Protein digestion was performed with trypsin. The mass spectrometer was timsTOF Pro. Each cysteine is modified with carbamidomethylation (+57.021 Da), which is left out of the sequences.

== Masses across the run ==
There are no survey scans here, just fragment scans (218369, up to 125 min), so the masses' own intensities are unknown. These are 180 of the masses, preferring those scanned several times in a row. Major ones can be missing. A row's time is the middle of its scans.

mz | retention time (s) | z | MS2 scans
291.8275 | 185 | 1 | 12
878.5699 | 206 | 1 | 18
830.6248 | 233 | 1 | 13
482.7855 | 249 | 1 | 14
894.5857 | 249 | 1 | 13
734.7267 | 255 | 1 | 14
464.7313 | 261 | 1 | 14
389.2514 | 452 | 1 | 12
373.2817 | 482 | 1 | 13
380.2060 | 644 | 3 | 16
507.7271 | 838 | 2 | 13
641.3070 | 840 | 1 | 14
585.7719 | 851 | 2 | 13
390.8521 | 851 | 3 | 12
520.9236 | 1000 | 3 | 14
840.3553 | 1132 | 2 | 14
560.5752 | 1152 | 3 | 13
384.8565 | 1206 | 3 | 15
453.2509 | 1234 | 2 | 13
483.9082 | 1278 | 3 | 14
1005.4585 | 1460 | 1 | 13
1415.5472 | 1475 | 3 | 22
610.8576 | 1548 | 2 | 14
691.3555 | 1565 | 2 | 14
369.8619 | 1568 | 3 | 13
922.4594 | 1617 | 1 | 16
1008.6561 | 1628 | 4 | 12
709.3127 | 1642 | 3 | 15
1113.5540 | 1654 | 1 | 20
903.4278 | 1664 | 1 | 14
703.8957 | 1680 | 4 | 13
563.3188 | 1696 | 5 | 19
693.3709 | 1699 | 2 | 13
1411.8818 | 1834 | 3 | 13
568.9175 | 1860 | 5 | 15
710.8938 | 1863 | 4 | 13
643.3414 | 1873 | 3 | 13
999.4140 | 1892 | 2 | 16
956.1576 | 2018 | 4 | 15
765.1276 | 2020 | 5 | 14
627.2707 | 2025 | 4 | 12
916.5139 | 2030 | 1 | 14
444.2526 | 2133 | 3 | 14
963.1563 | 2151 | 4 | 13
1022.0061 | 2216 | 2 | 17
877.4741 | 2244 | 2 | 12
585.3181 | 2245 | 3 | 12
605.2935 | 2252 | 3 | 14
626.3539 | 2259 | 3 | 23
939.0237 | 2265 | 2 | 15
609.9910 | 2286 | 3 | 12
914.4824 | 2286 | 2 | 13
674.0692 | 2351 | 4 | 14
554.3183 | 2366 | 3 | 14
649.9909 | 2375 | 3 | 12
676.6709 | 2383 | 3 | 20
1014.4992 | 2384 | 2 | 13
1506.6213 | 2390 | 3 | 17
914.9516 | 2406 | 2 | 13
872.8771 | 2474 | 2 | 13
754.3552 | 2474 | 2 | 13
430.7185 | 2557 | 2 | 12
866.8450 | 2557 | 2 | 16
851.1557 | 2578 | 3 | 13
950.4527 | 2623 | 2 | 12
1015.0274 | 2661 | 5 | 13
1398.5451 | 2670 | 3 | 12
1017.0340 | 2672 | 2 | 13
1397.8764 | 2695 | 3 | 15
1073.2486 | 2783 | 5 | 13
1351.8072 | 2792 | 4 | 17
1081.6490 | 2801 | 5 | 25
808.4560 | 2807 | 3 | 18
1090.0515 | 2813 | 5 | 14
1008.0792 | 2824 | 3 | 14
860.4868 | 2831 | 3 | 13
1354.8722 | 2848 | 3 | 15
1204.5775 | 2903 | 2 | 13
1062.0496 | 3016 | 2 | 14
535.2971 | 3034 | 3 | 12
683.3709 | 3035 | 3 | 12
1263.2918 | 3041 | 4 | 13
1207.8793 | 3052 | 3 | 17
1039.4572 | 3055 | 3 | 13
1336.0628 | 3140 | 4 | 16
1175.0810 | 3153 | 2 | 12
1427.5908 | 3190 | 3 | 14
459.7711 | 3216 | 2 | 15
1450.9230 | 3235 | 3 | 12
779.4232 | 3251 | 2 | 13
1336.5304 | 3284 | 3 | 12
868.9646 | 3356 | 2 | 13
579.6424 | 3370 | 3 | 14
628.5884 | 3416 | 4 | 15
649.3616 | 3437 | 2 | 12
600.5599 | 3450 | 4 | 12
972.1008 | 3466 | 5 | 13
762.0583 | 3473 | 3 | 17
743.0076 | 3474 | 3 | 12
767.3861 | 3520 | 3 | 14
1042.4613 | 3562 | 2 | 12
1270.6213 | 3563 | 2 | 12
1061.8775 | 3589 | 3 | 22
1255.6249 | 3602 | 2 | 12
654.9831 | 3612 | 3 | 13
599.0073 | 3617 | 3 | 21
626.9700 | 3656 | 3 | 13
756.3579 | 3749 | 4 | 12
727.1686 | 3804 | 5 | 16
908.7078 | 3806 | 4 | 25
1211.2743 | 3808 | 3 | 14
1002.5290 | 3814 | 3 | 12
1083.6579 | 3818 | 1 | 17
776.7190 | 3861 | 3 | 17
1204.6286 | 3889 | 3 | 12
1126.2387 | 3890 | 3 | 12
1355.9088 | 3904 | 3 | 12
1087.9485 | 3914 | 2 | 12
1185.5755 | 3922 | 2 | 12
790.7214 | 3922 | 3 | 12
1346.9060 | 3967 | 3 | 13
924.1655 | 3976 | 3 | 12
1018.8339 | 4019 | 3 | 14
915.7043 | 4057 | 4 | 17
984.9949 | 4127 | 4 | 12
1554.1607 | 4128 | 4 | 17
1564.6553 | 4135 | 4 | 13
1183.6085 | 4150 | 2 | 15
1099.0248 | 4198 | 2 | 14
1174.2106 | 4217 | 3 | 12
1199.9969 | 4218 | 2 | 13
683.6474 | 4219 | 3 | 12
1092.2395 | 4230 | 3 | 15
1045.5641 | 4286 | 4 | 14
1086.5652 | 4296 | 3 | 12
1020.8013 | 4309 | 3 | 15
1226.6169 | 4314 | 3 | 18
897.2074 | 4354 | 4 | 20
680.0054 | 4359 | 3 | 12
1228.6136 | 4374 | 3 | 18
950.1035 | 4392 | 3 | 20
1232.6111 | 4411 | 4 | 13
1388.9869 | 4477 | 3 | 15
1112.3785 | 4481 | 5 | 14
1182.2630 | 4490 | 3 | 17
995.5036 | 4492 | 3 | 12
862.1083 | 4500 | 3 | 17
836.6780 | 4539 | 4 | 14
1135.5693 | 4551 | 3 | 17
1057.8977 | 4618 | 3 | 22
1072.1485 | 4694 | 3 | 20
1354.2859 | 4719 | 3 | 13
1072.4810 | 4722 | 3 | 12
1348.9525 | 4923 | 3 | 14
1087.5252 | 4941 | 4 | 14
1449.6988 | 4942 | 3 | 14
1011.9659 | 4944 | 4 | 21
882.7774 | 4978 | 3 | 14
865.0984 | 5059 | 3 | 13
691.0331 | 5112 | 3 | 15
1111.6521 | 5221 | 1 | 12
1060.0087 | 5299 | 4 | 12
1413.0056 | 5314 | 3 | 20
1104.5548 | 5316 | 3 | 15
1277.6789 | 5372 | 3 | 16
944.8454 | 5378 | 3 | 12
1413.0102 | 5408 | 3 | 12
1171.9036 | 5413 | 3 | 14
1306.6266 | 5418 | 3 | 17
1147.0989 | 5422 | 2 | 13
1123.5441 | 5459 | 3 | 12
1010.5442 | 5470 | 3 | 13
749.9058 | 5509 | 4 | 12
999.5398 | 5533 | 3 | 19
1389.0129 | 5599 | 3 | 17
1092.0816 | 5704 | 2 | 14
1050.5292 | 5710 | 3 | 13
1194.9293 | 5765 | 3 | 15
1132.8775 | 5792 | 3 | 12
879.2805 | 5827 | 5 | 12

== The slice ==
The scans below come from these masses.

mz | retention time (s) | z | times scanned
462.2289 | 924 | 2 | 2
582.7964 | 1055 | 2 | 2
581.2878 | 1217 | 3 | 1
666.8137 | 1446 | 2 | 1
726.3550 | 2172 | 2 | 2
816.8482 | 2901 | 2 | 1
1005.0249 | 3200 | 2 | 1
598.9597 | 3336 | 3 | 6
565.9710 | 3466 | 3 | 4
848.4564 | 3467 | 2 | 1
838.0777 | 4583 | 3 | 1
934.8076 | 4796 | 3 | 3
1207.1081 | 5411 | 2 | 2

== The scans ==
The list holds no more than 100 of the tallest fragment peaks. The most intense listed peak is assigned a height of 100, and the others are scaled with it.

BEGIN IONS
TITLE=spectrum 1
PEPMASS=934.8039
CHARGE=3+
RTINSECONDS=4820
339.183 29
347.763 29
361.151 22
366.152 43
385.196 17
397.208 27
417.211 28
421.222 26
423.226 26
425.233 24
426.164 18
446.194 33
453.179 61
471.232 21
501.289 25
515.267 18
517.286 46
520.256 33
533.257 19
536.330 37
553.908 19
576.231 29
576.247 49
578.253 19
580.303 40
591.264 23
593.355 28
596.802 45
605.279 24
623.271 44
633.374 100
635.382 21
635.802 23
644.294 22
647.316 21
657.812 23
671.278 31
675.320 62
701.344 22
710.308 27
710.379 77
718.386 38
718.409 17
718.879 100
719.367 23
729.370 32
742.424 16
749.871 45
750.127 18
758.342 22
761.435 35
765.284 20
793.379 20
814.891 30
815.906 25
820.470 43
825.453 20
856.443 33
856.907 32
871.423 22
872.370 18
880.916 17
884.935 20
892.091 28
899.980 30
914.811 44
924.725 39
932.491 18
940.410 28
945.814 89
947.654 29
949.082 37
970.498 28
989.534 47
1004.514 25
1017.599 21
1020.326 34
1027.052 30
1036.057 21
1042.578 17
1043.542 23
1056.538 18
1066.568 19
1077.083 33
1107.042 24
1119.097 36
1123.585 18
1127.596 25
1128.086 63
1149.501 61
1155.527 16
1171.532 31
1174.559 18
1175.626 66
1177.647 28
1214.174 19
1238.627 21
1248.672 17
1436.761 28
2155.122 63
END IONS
Fragment assignments:
633.374: y5
761.435: y6 +Q
989.534: y8 +EV
1175.626: y9 +W
718.386: y11^2 +PY
366.152: b3 +AMY
453.179: b4 +S
710.308: b7 +GIS
1171.532: b11
605.279: b6-H2O
Best candidate: AMYSGISLFSNPVPYWEVQPITFR - high

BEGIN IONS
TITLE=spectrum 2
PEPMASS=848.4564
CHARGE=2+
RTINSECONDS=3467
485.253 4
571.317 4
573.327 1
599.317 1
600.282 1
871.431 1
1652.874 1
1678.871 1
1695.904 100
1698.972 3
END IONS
Fragment assignments:
485.253: y3 +FYR
600.282: y4 +D
871.431: y7 +TGL
599.317: b5
571.317: a5
1695.904: parent
Best candidate: VRDVEILTGLDFYR - high

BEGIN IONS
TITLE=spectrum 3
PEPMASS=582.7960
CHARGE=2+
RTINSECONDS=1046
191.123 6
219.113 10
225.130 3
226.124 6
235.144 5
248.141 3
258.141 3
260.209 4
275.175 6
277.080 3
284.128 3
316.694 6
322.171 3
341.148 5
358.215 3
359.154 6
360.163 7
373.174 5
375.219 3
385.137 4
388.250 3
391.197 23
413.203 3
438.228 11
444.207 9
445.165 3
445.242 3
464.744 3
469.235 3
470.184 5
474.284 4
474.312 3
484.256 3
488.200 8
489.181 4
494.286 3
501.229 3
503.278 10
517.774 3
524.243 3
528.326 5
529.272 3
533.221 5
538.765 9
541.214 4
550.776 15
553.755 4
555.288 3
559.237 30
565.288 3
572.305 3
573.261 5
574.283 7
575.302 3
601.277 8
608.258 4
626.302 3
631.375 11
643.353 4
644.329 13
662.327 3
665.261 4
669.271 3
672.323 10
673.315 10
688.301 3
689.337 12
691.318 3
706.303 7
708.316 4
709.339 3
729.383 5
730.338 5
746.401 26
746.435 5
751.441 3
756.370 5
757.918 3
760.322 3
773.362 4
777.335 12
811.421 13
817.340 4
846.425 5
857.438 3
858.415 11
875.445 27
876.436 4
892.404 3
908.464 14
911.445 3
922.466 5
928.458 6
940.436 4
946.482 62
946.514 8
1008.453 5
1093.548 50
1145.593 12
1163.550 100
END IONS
Fragment assignments:
275.175: y2 +QK
388.250: y3 +I
503.278: y4 +D
631.375: y5 +K
746.401: y6 +D
875.445: y7 +E
438.228: y7^2
946.482: y8 +A
1093.548: y9 +F
219.113: b2 +AF
662.327: b6
777.335: b7 +D
258.141: y2-NH3
729.383: y6-NH3
857.438: y7-H2O
858.415: y7-NH3
928.458: y8-H2O
464.744: y8-H2O^2
538.765: y9-NH3^2
760.322: b7-NH3
501.229: b9-NH3^2
574.283: parent-NH3^2
359.154: internal DKD
444.207: internal AEDK
488.200: internal EDKD
Best candidate: AFAEDKDIQK - very high

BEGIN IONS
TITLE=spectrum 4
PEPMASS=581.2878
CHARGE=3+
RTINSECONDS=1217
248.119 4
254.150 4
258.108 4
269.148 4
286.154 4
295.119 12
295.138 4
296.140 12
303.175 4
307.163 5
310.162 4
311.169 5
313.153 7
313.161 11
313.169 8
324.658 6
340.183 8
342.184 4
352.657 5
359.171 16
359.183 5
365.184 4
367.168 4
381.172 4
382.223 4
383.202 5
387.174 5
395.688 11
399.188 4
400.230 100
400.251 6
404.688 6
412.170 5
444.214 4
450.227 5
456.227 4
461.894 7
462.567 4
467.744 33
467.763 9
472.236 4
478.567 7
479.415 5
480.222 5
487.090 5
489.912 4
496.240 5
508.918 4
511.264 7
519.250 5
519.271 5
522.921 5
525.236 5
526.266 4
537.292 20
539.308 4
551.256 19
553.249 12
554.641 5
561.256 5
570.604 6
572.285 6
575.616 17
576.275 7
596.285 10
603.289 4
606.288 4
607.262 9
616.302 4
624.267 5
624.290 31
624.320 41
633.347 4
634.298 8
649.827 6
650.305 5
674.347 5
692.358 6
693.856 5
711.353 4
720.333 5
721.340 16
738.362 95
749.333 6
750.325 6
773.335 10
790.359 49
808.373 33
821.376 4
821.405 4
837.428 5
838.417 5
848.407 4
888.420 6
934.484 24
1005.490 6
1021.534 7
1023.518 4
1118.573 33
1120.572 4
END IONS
Fragment assignments:
303.175: y2 +QR
400.230: y3 +P
537.292: y4 +H
269.148: y4^2
624.320: y5 +S
738.362: y6 +N
837.428: y7 +V
934.484: y8 +P
467.744: y8^2
1021.534: y9 +S
511.264: y9^2
1118.573: y10 +P
692.358: y13^2 +HGA
359.171: b3 +WAT
496.240: b4 +H
553.249: b5 +G
624.290: b6 +A
721.340: b7 +P
808.373: b8 +S
404.688: b8^2
603.289: b12^2
720.333: b14^2 +HP
286.154: y2-NH3
383.202: y3-NH3
606.288: b6-H2O
790.359: b8-H2O
395.688: b8-H2O^2
444.214: b9-H2O^2
551.256: b11-NH3^2
575.616: parent-NH3^3
311.169: internal PVN
313.153: internal GAPS
Best candidate: WATHGAPSPVNSHPQR - very high

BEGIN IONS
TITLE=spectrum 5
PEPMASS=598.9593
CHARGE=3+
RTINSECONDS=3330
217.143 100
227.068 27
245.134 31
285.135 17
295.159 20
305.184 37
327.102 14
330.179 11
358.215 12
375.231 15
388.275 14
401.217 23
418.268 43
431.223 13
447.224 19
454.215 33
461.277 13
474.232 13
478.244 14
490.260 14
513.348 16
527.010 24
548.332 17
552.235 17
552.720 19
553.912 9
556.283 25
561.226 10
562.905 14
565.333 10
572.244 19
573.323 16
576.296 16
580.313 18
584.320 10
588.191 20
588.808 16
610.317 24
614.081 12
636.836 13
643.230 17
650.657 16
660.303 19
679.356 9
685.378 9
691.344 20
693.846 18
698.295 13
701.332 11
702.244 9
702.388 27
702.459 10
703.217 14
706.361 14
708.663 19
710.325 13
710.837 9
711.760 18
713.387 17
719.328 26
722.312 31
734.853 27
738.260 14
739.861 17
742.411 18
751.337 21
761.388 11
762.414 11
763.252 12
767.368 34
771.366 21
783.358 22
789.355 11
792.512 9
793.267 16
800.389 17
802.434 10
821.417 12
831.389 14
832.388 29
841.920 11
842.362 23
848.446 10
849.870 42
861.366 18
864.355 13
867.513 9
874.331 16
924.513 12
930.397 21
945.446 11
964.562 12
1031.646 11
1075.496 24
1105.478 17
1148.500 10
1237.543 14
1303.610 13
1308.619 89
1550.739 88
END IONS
Fragment assignments:
305.184: y3 +ASK
418.268: y4 +L
565.333: y5 +F
702.388: y6 +H
1308.619: y11
719.328: y12^2 +E
1550.739: y13 +L
245.134: b2 +LM
358.215: b3 +L
831.389: b7
685.378: y6-NH3
800.389: y7-NH3
474.232: y8-NH3^2
710.325: y12-H2O^2
767.368: y13-NH3^2
832.388: y14-H2O^2
556.283: b5-H2O
1075.496: b9-H2O
Best candidate: LMLESQEFDHFLASK - very high

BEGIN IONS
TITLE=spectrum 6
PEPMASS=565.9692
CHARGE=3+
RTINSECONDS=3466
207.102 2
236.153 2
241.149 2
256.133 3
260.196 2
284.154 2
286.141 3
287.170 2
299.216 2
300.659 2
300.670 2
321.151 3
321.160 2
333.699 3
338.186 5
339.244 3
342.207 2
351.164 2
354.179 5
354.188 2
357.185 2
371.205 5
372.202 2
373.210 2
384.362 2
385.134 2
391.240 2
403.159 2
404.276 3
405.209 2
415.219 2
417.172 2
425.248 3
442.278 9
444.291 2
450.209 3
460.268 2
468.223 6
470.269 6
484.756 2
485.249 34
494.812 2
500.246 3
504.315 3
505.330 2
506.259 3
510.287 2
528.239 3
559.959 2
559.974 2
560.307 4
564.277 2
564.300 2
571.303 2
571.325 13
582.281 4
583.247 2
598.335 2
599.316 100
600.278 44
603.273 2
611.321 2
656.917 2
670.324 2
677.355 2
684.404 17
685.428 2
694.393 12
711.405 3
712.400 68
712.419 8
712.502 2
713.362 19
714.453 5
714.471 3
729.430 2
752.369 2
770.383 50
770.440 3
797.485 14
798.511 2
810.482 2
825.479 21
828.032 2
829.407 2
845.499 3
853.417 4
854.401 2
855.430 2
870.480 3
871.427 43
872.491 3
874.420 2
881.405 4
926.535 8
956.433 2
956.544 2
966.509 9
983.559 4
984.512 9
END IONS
Same neutral mass as scan 2, at another charge and at about the same time. Recurring here: scan 2's b5, y3, y4 and y7.
Fragment assignments:
338.186: y2 +YR
485.249: y3 +F
600.278: y4 +D
713.362: y5 +L
357.185: y5^2
770.383: y6 +G
871.427: y7 +T
984.512: y8 +L
371.205: b3 +VRD
470.269: b4 +V
599.316: b5 +E
712.400: b6 +I
825.479: b7 +L
926.535: b8 +T
983.559: b9 +G
321.160: y2-NH3
468.223: y3-NH3
583.247: y4-NH3
752.369: y6-H2O
853.417: y7-H2O
854.401: y7-NH3
354.179: b3-NH3
582.281: b5-NH3
694.393: b6-H2O
966.509: b9-NH3
442.278: a4
684.404: a6
797.485: a7
559.974: parent-H2O^3
560.307: parent-NH3^3
286.141: internal GLD
500.246: internal RDVE
Best candidate: VRDVEILTGLDFYR - very high

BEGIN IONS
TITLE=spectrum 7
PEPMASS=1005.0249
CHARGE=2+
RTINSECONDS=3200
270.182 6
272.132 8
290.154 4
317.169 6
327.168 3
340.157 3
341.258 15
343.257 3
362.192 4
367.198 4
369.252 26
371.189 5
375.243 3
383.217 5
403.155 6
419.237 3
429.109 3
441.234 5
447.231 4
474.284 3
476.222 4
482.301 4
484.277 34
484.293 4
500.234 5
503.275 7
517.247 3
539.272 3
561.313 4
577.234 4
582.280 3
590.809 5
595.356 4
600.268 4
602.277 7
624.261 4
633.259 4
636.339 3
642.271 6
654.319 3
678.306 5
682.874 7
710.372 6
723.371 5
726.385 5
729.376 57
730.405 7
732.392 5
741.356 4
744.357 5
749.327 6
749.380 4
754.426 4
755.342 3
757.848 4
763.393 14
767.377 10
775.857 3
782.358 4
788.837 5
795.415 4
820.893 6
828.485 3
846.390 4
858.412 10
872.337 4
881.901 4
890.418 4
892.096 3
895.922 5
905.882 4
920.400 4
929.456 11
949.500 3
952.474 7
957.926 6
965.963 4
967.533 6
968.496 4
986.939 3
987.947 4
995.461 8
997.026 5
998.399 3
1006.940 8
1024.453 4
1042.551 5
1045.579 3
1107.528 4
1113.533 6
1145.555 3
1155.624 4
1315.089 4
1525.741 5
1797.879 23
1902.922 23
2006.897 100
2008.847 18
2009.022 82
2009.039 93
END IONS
Fragment assignments:
503.275: y4
729.376: y6 +PE
858.412: y7 +E
929.456: y8 +A
1042.551: y9 +L
1155.624: y10 +I
763.393: y14^2
820.893: y15^2 +D
270.182: b3 +IVG
369.252: b4 +V
484.277: b5 +D
710.372: b7 +PE
749.380: b8-H2O
949.500: b10-H2O
2009.039: parent
371.189: internal VGVD
Best candidate: IVGVDPEGSILAEPEELNK - very high

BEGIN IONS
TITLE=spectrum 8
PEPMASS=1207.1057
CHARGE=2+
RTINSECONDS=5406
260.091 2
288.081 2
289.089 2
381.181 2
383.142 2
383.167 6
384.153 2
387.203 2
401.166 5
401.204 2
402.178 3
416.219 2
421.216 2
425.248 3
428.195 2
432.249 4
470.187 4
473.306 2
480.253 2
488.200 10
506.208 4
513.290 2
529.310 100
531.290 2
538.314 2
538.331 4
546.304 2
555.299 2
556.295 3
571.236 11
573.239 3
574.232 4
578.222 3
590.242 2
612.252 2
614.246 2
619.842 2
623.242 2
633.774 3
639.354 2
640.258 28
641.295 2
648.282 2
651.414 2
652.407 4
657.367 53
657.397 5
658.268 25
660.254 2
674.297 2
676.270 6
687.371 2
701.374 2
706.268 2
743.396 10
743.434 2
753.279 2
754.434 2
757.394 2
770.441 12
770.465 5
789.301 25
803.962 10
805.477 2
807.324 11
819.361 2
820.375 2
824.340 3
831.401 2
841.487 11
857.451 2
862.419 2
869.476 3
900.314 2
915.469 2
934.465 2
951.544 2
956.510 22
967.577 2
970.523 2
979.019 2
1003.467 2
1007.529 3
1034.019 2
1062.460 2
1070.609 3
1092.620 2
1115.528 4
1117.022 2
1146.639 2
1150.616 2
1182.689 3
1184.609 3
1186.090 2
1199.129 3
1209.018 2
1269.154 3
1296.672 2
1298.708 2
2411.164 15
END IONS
Fragment assignments:
432.249: y4
529.310: y5 +P
657.367: y6 +Q
770.441: y7 +I
841.487: y8 +A
956.510: y9 +D
1182.689: y11 +LI
803.962: y15^2
260.091: b3 +DGS
1003.467: b10
639.354: y6-H2O
Best candidate: DGSIVTSM[Oxidation]PVLDLIDAIQPGSIR - high

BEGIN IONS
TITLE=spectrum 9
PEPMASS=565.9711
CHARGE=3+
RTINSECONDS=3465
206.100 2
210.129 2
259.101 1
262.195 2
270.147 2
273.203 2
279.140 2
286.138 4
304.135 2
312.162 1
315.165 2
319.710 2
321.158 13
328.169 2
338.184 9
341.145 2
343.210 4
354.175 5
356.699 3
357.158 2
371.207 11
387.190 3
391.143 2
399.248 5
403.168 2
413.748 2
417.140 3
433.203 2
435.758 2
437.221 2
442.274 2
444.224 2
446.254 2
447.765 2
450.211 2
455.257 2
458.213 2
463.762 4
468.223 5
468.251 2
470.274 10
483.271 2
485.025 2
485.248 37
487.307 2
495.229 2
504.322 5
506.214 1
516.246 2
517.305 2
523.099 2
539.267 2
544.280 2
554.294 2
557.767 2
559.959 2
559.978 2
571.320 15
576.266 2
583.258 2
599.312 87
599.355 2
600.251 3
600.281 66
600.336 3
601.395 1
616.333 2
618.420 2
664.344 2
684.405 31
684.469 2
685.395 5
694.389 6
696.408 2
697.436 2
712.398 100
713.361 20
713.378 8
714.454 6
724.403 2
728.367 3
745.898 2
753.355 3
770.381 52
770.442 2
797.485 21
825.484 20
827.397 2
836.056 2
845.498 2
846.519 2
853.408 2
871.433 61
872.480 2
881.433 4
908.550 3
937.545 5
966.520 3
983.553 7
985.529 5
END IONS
Same precursor as scan 6 and at about the same time. The peaks in common include scan 6's b7, b9, y2, y3, y4, y5, y6 and y7.
Fragment assignments:
338.184: y2 +YR
485.248: y3 +F
600.281: y4 +D
713.361: y5 +L
770.381: y6 +G
871.433: y7 +T
371.207: b3 +VRD
470.274: b4 +V
599.312: b5 +E
712.398: b6 +I
356.699: b6^2
825.484: b7 +L
463.762: b8^2 +T
983.553: b9 +G
321.158: y2-NH3
468.223: y3-NH3
583.258: y4-NH3
753.355: y6-NH3
853.408: y7-H2O
354.175: b3-NH3
694.389: b6-H2O
455.257: b8-NH3^2
966.520: b9-NH3
483.271: b9-H2O^2
343.210: a3
442.274: a4
571.320: a5
684.405: a6
797.485: a7
559.978: parent-H2O^3
286.138: internal GLD
387.190: internal TGLD
Best candidate: VRDVEILTGLDFYR - very high

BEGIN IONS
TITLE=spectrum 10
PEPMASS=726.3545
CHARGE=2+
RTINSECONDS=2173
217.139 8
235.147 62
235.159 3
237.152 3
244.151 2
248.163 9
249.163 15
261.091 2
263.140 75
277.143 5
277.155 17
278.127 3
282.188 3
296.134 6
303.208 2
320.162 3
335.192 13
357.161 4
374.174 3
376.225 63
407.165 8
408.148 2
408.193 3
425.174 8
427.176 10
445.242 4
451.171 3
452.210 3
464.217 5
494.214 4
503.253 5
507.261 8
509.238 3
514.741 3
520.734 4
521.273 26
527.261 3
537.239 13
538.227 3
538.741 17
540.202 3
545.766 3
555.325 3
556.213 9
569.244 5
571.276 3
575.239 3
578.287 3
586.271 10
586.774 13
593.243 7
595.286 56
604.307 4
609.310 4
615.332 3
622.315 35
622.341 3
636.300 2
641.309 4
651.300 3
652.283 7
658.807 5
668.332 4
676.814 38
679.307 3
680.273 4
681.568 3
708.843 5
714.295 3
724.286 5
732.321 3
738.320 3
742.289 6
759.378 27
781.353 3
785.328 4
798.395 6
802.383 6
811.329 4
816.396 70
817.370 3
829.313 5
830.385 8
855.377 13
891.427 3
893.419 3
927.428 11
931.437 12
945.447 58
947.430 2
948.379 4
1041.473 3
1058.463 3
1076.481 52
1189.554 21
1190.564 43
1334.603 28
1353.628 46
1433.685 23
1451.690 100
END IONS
Fragment assignments: no assignments
Best candidate: no confident match

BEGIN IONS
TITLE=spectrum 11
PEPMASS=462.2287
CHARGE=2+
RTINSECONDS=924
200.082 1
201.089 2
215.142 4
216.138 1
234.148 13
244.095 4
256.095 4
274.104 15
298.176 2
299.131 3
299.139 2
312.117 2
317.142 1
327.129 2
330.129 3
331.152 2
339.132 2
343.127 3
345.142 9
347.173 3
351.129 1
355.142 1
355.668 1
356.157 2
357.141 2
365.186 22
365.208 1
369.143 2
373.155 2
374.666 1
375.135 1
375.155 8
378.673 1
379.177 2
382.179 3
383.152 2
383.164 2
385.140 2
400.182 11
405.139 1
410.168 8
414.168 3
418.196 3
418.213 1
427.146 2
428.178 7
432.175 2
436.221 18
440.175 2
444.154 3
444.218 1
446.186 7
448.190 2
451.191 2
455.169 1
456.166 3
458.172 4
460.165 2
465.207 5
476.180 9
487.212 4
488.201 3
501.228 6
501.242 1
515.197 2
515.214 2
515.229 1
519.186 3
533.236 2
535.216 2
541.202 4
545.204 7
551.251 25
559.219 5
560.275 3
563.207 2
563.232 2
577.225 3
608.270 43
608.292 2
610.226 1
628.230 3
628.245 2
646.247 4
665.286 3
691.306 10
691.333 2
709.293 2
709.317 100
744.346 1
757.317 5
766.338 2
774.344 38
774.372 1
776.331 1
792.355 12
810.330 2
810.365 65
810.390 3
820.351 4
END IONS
Fragment assignments:
234.148: y2 +SK
365.186: y3 +M
436.221: y4 +A
551.251: y5 +D
608.270: y6 +G
709.317: y7 +T
810.365: y8 +T
215.142: b2 +IT
216.138: y2-H2O
347.173: y3-H2O
418.213: y4-H2O
533.236: y5-H2O
691.306: y7-H2O
792.355: y8-H2O
298.176: b3-H2O
244.095: internal GDA
274.104: internal TGD
345.142: internal TGDA
375.135: internal GDAM
Best candidate: ITTGDAMSK - very high

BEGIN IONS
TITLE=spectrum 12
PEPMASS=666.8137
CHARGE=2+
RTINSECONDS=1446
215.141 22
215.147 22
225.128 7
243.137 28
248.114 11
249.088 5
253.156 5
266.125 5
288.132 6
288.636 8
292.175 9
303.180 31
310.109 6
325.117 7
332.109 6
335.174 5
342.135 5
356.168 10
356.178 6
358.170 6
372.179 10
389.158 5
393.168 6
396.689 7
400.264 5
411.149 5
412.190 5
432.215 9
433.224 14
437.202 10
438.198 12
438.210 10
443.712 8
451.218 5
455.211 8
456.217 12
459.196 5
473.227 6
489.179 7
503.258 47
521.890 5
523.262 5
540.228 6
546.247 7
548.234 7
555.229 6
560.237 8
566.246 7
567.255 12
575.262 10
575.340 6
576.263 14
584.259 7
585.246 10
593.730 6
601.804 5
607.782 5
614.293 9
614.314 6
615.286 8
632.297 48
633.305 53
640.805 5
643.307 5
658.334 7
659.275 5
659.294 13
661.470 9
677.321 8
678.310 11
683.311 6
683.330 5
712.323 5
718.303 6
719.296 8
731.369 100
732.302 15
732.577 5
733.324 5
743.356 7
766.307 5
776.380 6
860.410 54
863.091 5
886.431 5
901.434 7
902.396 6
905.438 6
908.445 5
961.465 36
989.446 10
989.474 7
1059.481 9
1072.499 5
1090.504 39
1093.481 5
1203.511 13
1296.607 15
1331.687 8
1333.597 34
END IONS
Fragment assignments:
303.180: y2 +QR
432.215: y3 +E
503.258: y4 +A
632.297: y5 +E
731.369: y6 +V
860.410: y7 +E
961.465: y8 +T
1090.504: y9 +E
243.137: b2 +EL
372.179: b3 +E
473.227: b4 +T
614.293: y5-H2O
1072.499: y9-H2O
225.128: b2-H2O
455.211: b4-H2O
584.259: b5-H2O
683.330: b6-H2O
215.141: a2
Best candidate: ELETEVEAEQR - very high

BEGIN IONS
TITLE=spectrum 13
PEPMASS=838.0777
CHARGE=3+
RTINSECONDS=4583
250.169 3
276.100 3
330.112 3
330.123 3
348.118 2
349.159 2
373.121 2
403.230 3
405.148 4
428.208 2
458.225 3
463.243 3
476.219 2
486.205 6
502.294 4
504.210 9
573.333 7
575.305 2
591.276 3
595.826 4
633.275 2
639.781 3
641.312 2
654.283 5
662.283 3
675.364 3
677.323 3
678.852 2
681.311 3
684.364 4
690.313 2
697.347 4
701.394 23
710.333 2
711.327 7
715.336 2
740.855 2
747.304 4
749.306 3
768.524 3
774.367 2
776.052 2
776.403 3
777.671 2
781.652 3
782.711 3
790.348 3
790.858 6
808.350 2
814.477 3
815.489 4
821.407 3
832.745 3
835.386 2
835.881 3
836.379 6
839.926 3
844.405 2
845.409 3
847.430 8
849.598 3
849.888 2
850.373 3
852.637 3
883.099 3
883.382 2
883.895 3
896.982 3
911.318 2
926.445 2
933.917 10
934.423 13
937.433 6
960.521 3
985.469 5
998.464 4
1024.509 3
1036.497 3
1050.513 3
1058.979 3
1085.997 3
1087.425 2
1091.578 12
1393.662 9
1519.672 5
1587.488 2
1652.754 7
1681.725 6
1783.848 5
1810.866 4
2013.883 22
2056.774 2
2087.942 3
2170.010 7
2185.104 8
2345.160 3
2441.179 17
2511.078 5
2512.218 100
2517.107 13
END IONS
Fragment assignments:
403.230: y3 +LDR
502.294: y4 +V
573.333: y5 +A
701.394: y6 +Q
814.477: y7 +I
1091.578: y10 +GGY
595.826: y11^2 +V
2441.179: y21
711.327: b12^2
849.888: b15^2 +GGY
684.364: y6-NH3
960.521: y8-NH3
1681.725: b15-NH3
2512.218: parent
Best candidate: APCDFNLKDFNVGGYIQAVLDR - high

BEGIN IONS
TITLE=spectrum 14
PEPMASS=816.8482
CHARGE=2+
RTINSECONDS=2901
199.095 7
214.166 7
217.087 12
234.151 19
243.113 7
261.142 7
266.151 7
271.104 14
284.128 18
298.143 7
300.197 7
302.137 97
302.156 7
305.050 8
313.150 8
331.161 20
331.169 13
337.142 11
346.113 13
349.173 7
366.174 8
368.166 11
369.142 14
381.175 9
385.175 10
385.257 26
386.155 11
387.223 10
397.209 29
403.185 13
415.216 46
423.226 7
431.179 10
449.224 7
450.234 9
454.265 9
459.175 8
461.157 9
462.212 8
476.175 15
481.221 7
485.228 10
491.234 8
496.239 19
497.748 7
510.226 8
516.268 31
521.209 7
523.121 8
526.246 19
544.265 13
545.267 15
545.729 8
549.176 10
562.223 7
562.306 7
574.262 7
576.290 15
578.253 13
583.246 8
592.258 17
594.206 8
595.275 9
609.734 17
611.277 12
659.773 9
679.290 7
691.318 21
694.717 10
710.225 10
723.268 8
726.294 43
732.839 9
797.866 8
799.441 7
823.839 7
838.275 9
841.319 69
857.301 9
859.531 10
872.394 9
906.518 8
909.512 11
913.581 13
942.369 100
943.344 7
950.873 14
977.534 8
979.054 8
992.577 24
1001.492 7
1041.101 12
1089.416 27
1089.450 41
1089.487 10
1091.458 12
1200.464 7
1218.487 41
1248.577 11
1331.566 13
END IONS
Fragment assignments:
349.173: y3 +DSK
496.239: y4 +F
611.277: y5 +D
726.294: y6 +D
841.319: y7 +D
942.369: y8 +T
1089.450: y9 +F
1218.487: y10 +E
609.734: y10^2
1331.566: y11 +I
302.137: b3 +SDV
415.216: b4 +I
544.265: b5 +E
691.318: b6 +F
331.161: y3-H2O
1200.464: y10-H2O
284.128: b3-H2O
397.209: b4-H2O
526.246: b5-H2O
387.223: a4
516.268: a5
Best candidate: SDVIEFTDDDFDSK - very high

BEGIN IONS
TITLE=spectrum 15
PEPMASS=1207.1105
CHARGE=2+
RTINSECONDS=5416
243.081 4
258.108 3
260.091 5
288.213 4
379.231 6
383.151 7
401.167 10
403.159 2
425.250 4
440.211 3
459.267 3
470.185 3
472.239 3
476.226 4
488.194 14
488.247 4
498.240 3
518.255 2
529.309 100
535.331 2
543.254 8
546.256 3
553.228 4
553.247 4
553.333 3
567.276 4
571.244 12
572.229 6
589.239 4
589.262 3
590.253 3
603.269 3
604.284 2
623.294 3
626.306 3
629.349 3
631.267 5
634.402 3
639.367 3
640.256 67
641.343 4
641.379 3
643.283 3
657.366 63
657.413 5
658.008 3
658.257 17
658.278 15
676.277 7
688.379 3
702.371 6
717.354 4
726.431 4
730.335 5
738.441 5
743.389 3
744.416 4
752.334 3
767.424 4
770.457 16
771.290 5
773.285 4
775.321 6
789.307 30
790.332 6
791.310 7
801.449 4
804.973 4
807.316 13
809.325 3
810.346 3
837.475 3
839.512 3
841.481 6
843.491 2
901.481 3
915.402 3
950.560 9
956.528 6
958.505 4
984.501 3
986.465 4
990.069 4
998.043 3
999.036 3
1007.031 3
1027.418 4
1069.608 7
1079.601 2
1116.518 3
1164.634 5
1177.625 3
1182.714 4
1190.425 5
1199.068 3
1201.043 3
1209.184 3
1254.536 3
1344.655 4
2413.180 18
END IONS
Same precursor as scan 8 and at about the same time. Shared peaks include scan 8's b3, y5, y6, y7, y8 and y9.
Fragment assignments:
529.309: y5
657.366: y6 +Q
770.457: y7 +I
841.481: y8 +A
956.528: y9 +D
1069.608: y10 +I
260.091: b3 +DGS
472.239: b5 +IV
1344.655: b13
639.367: y6-H2O
Best candidate: DGSIVTSM[Oxidation]PVLDLIDAIQPGSIR - high

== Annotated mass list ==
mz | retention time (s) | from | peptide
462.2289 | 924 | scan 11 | ITTGDAMSK
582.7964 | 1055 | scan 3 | AFAEDKDIQK
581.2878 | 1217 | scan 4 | WATHGAPSPVNSHPQR
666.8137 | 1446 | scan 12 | ELETEVEAEQR
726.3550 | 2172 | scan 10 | unassigned
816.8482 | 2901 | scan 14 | SDVIEFTDDDFDSK
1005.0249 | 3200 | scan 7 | IVGVDPEGSILAEPEELNK
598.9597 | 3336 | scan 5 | LMLESQEFDHFLASK
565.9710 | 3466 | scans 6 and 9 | VRDVEILTGLDFYR
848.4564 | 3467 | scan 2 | VRDVEILTGLDFYR
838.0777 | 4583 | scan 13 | APCDFNLKDFNVGGYIQAVLDR
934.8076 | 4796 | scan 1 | AMYSGISLFSNPVPYWEVQPITFR
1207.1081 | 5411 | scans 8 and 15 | DGSIVTSM[Oxidation]PVLDLIDAIQPGSIR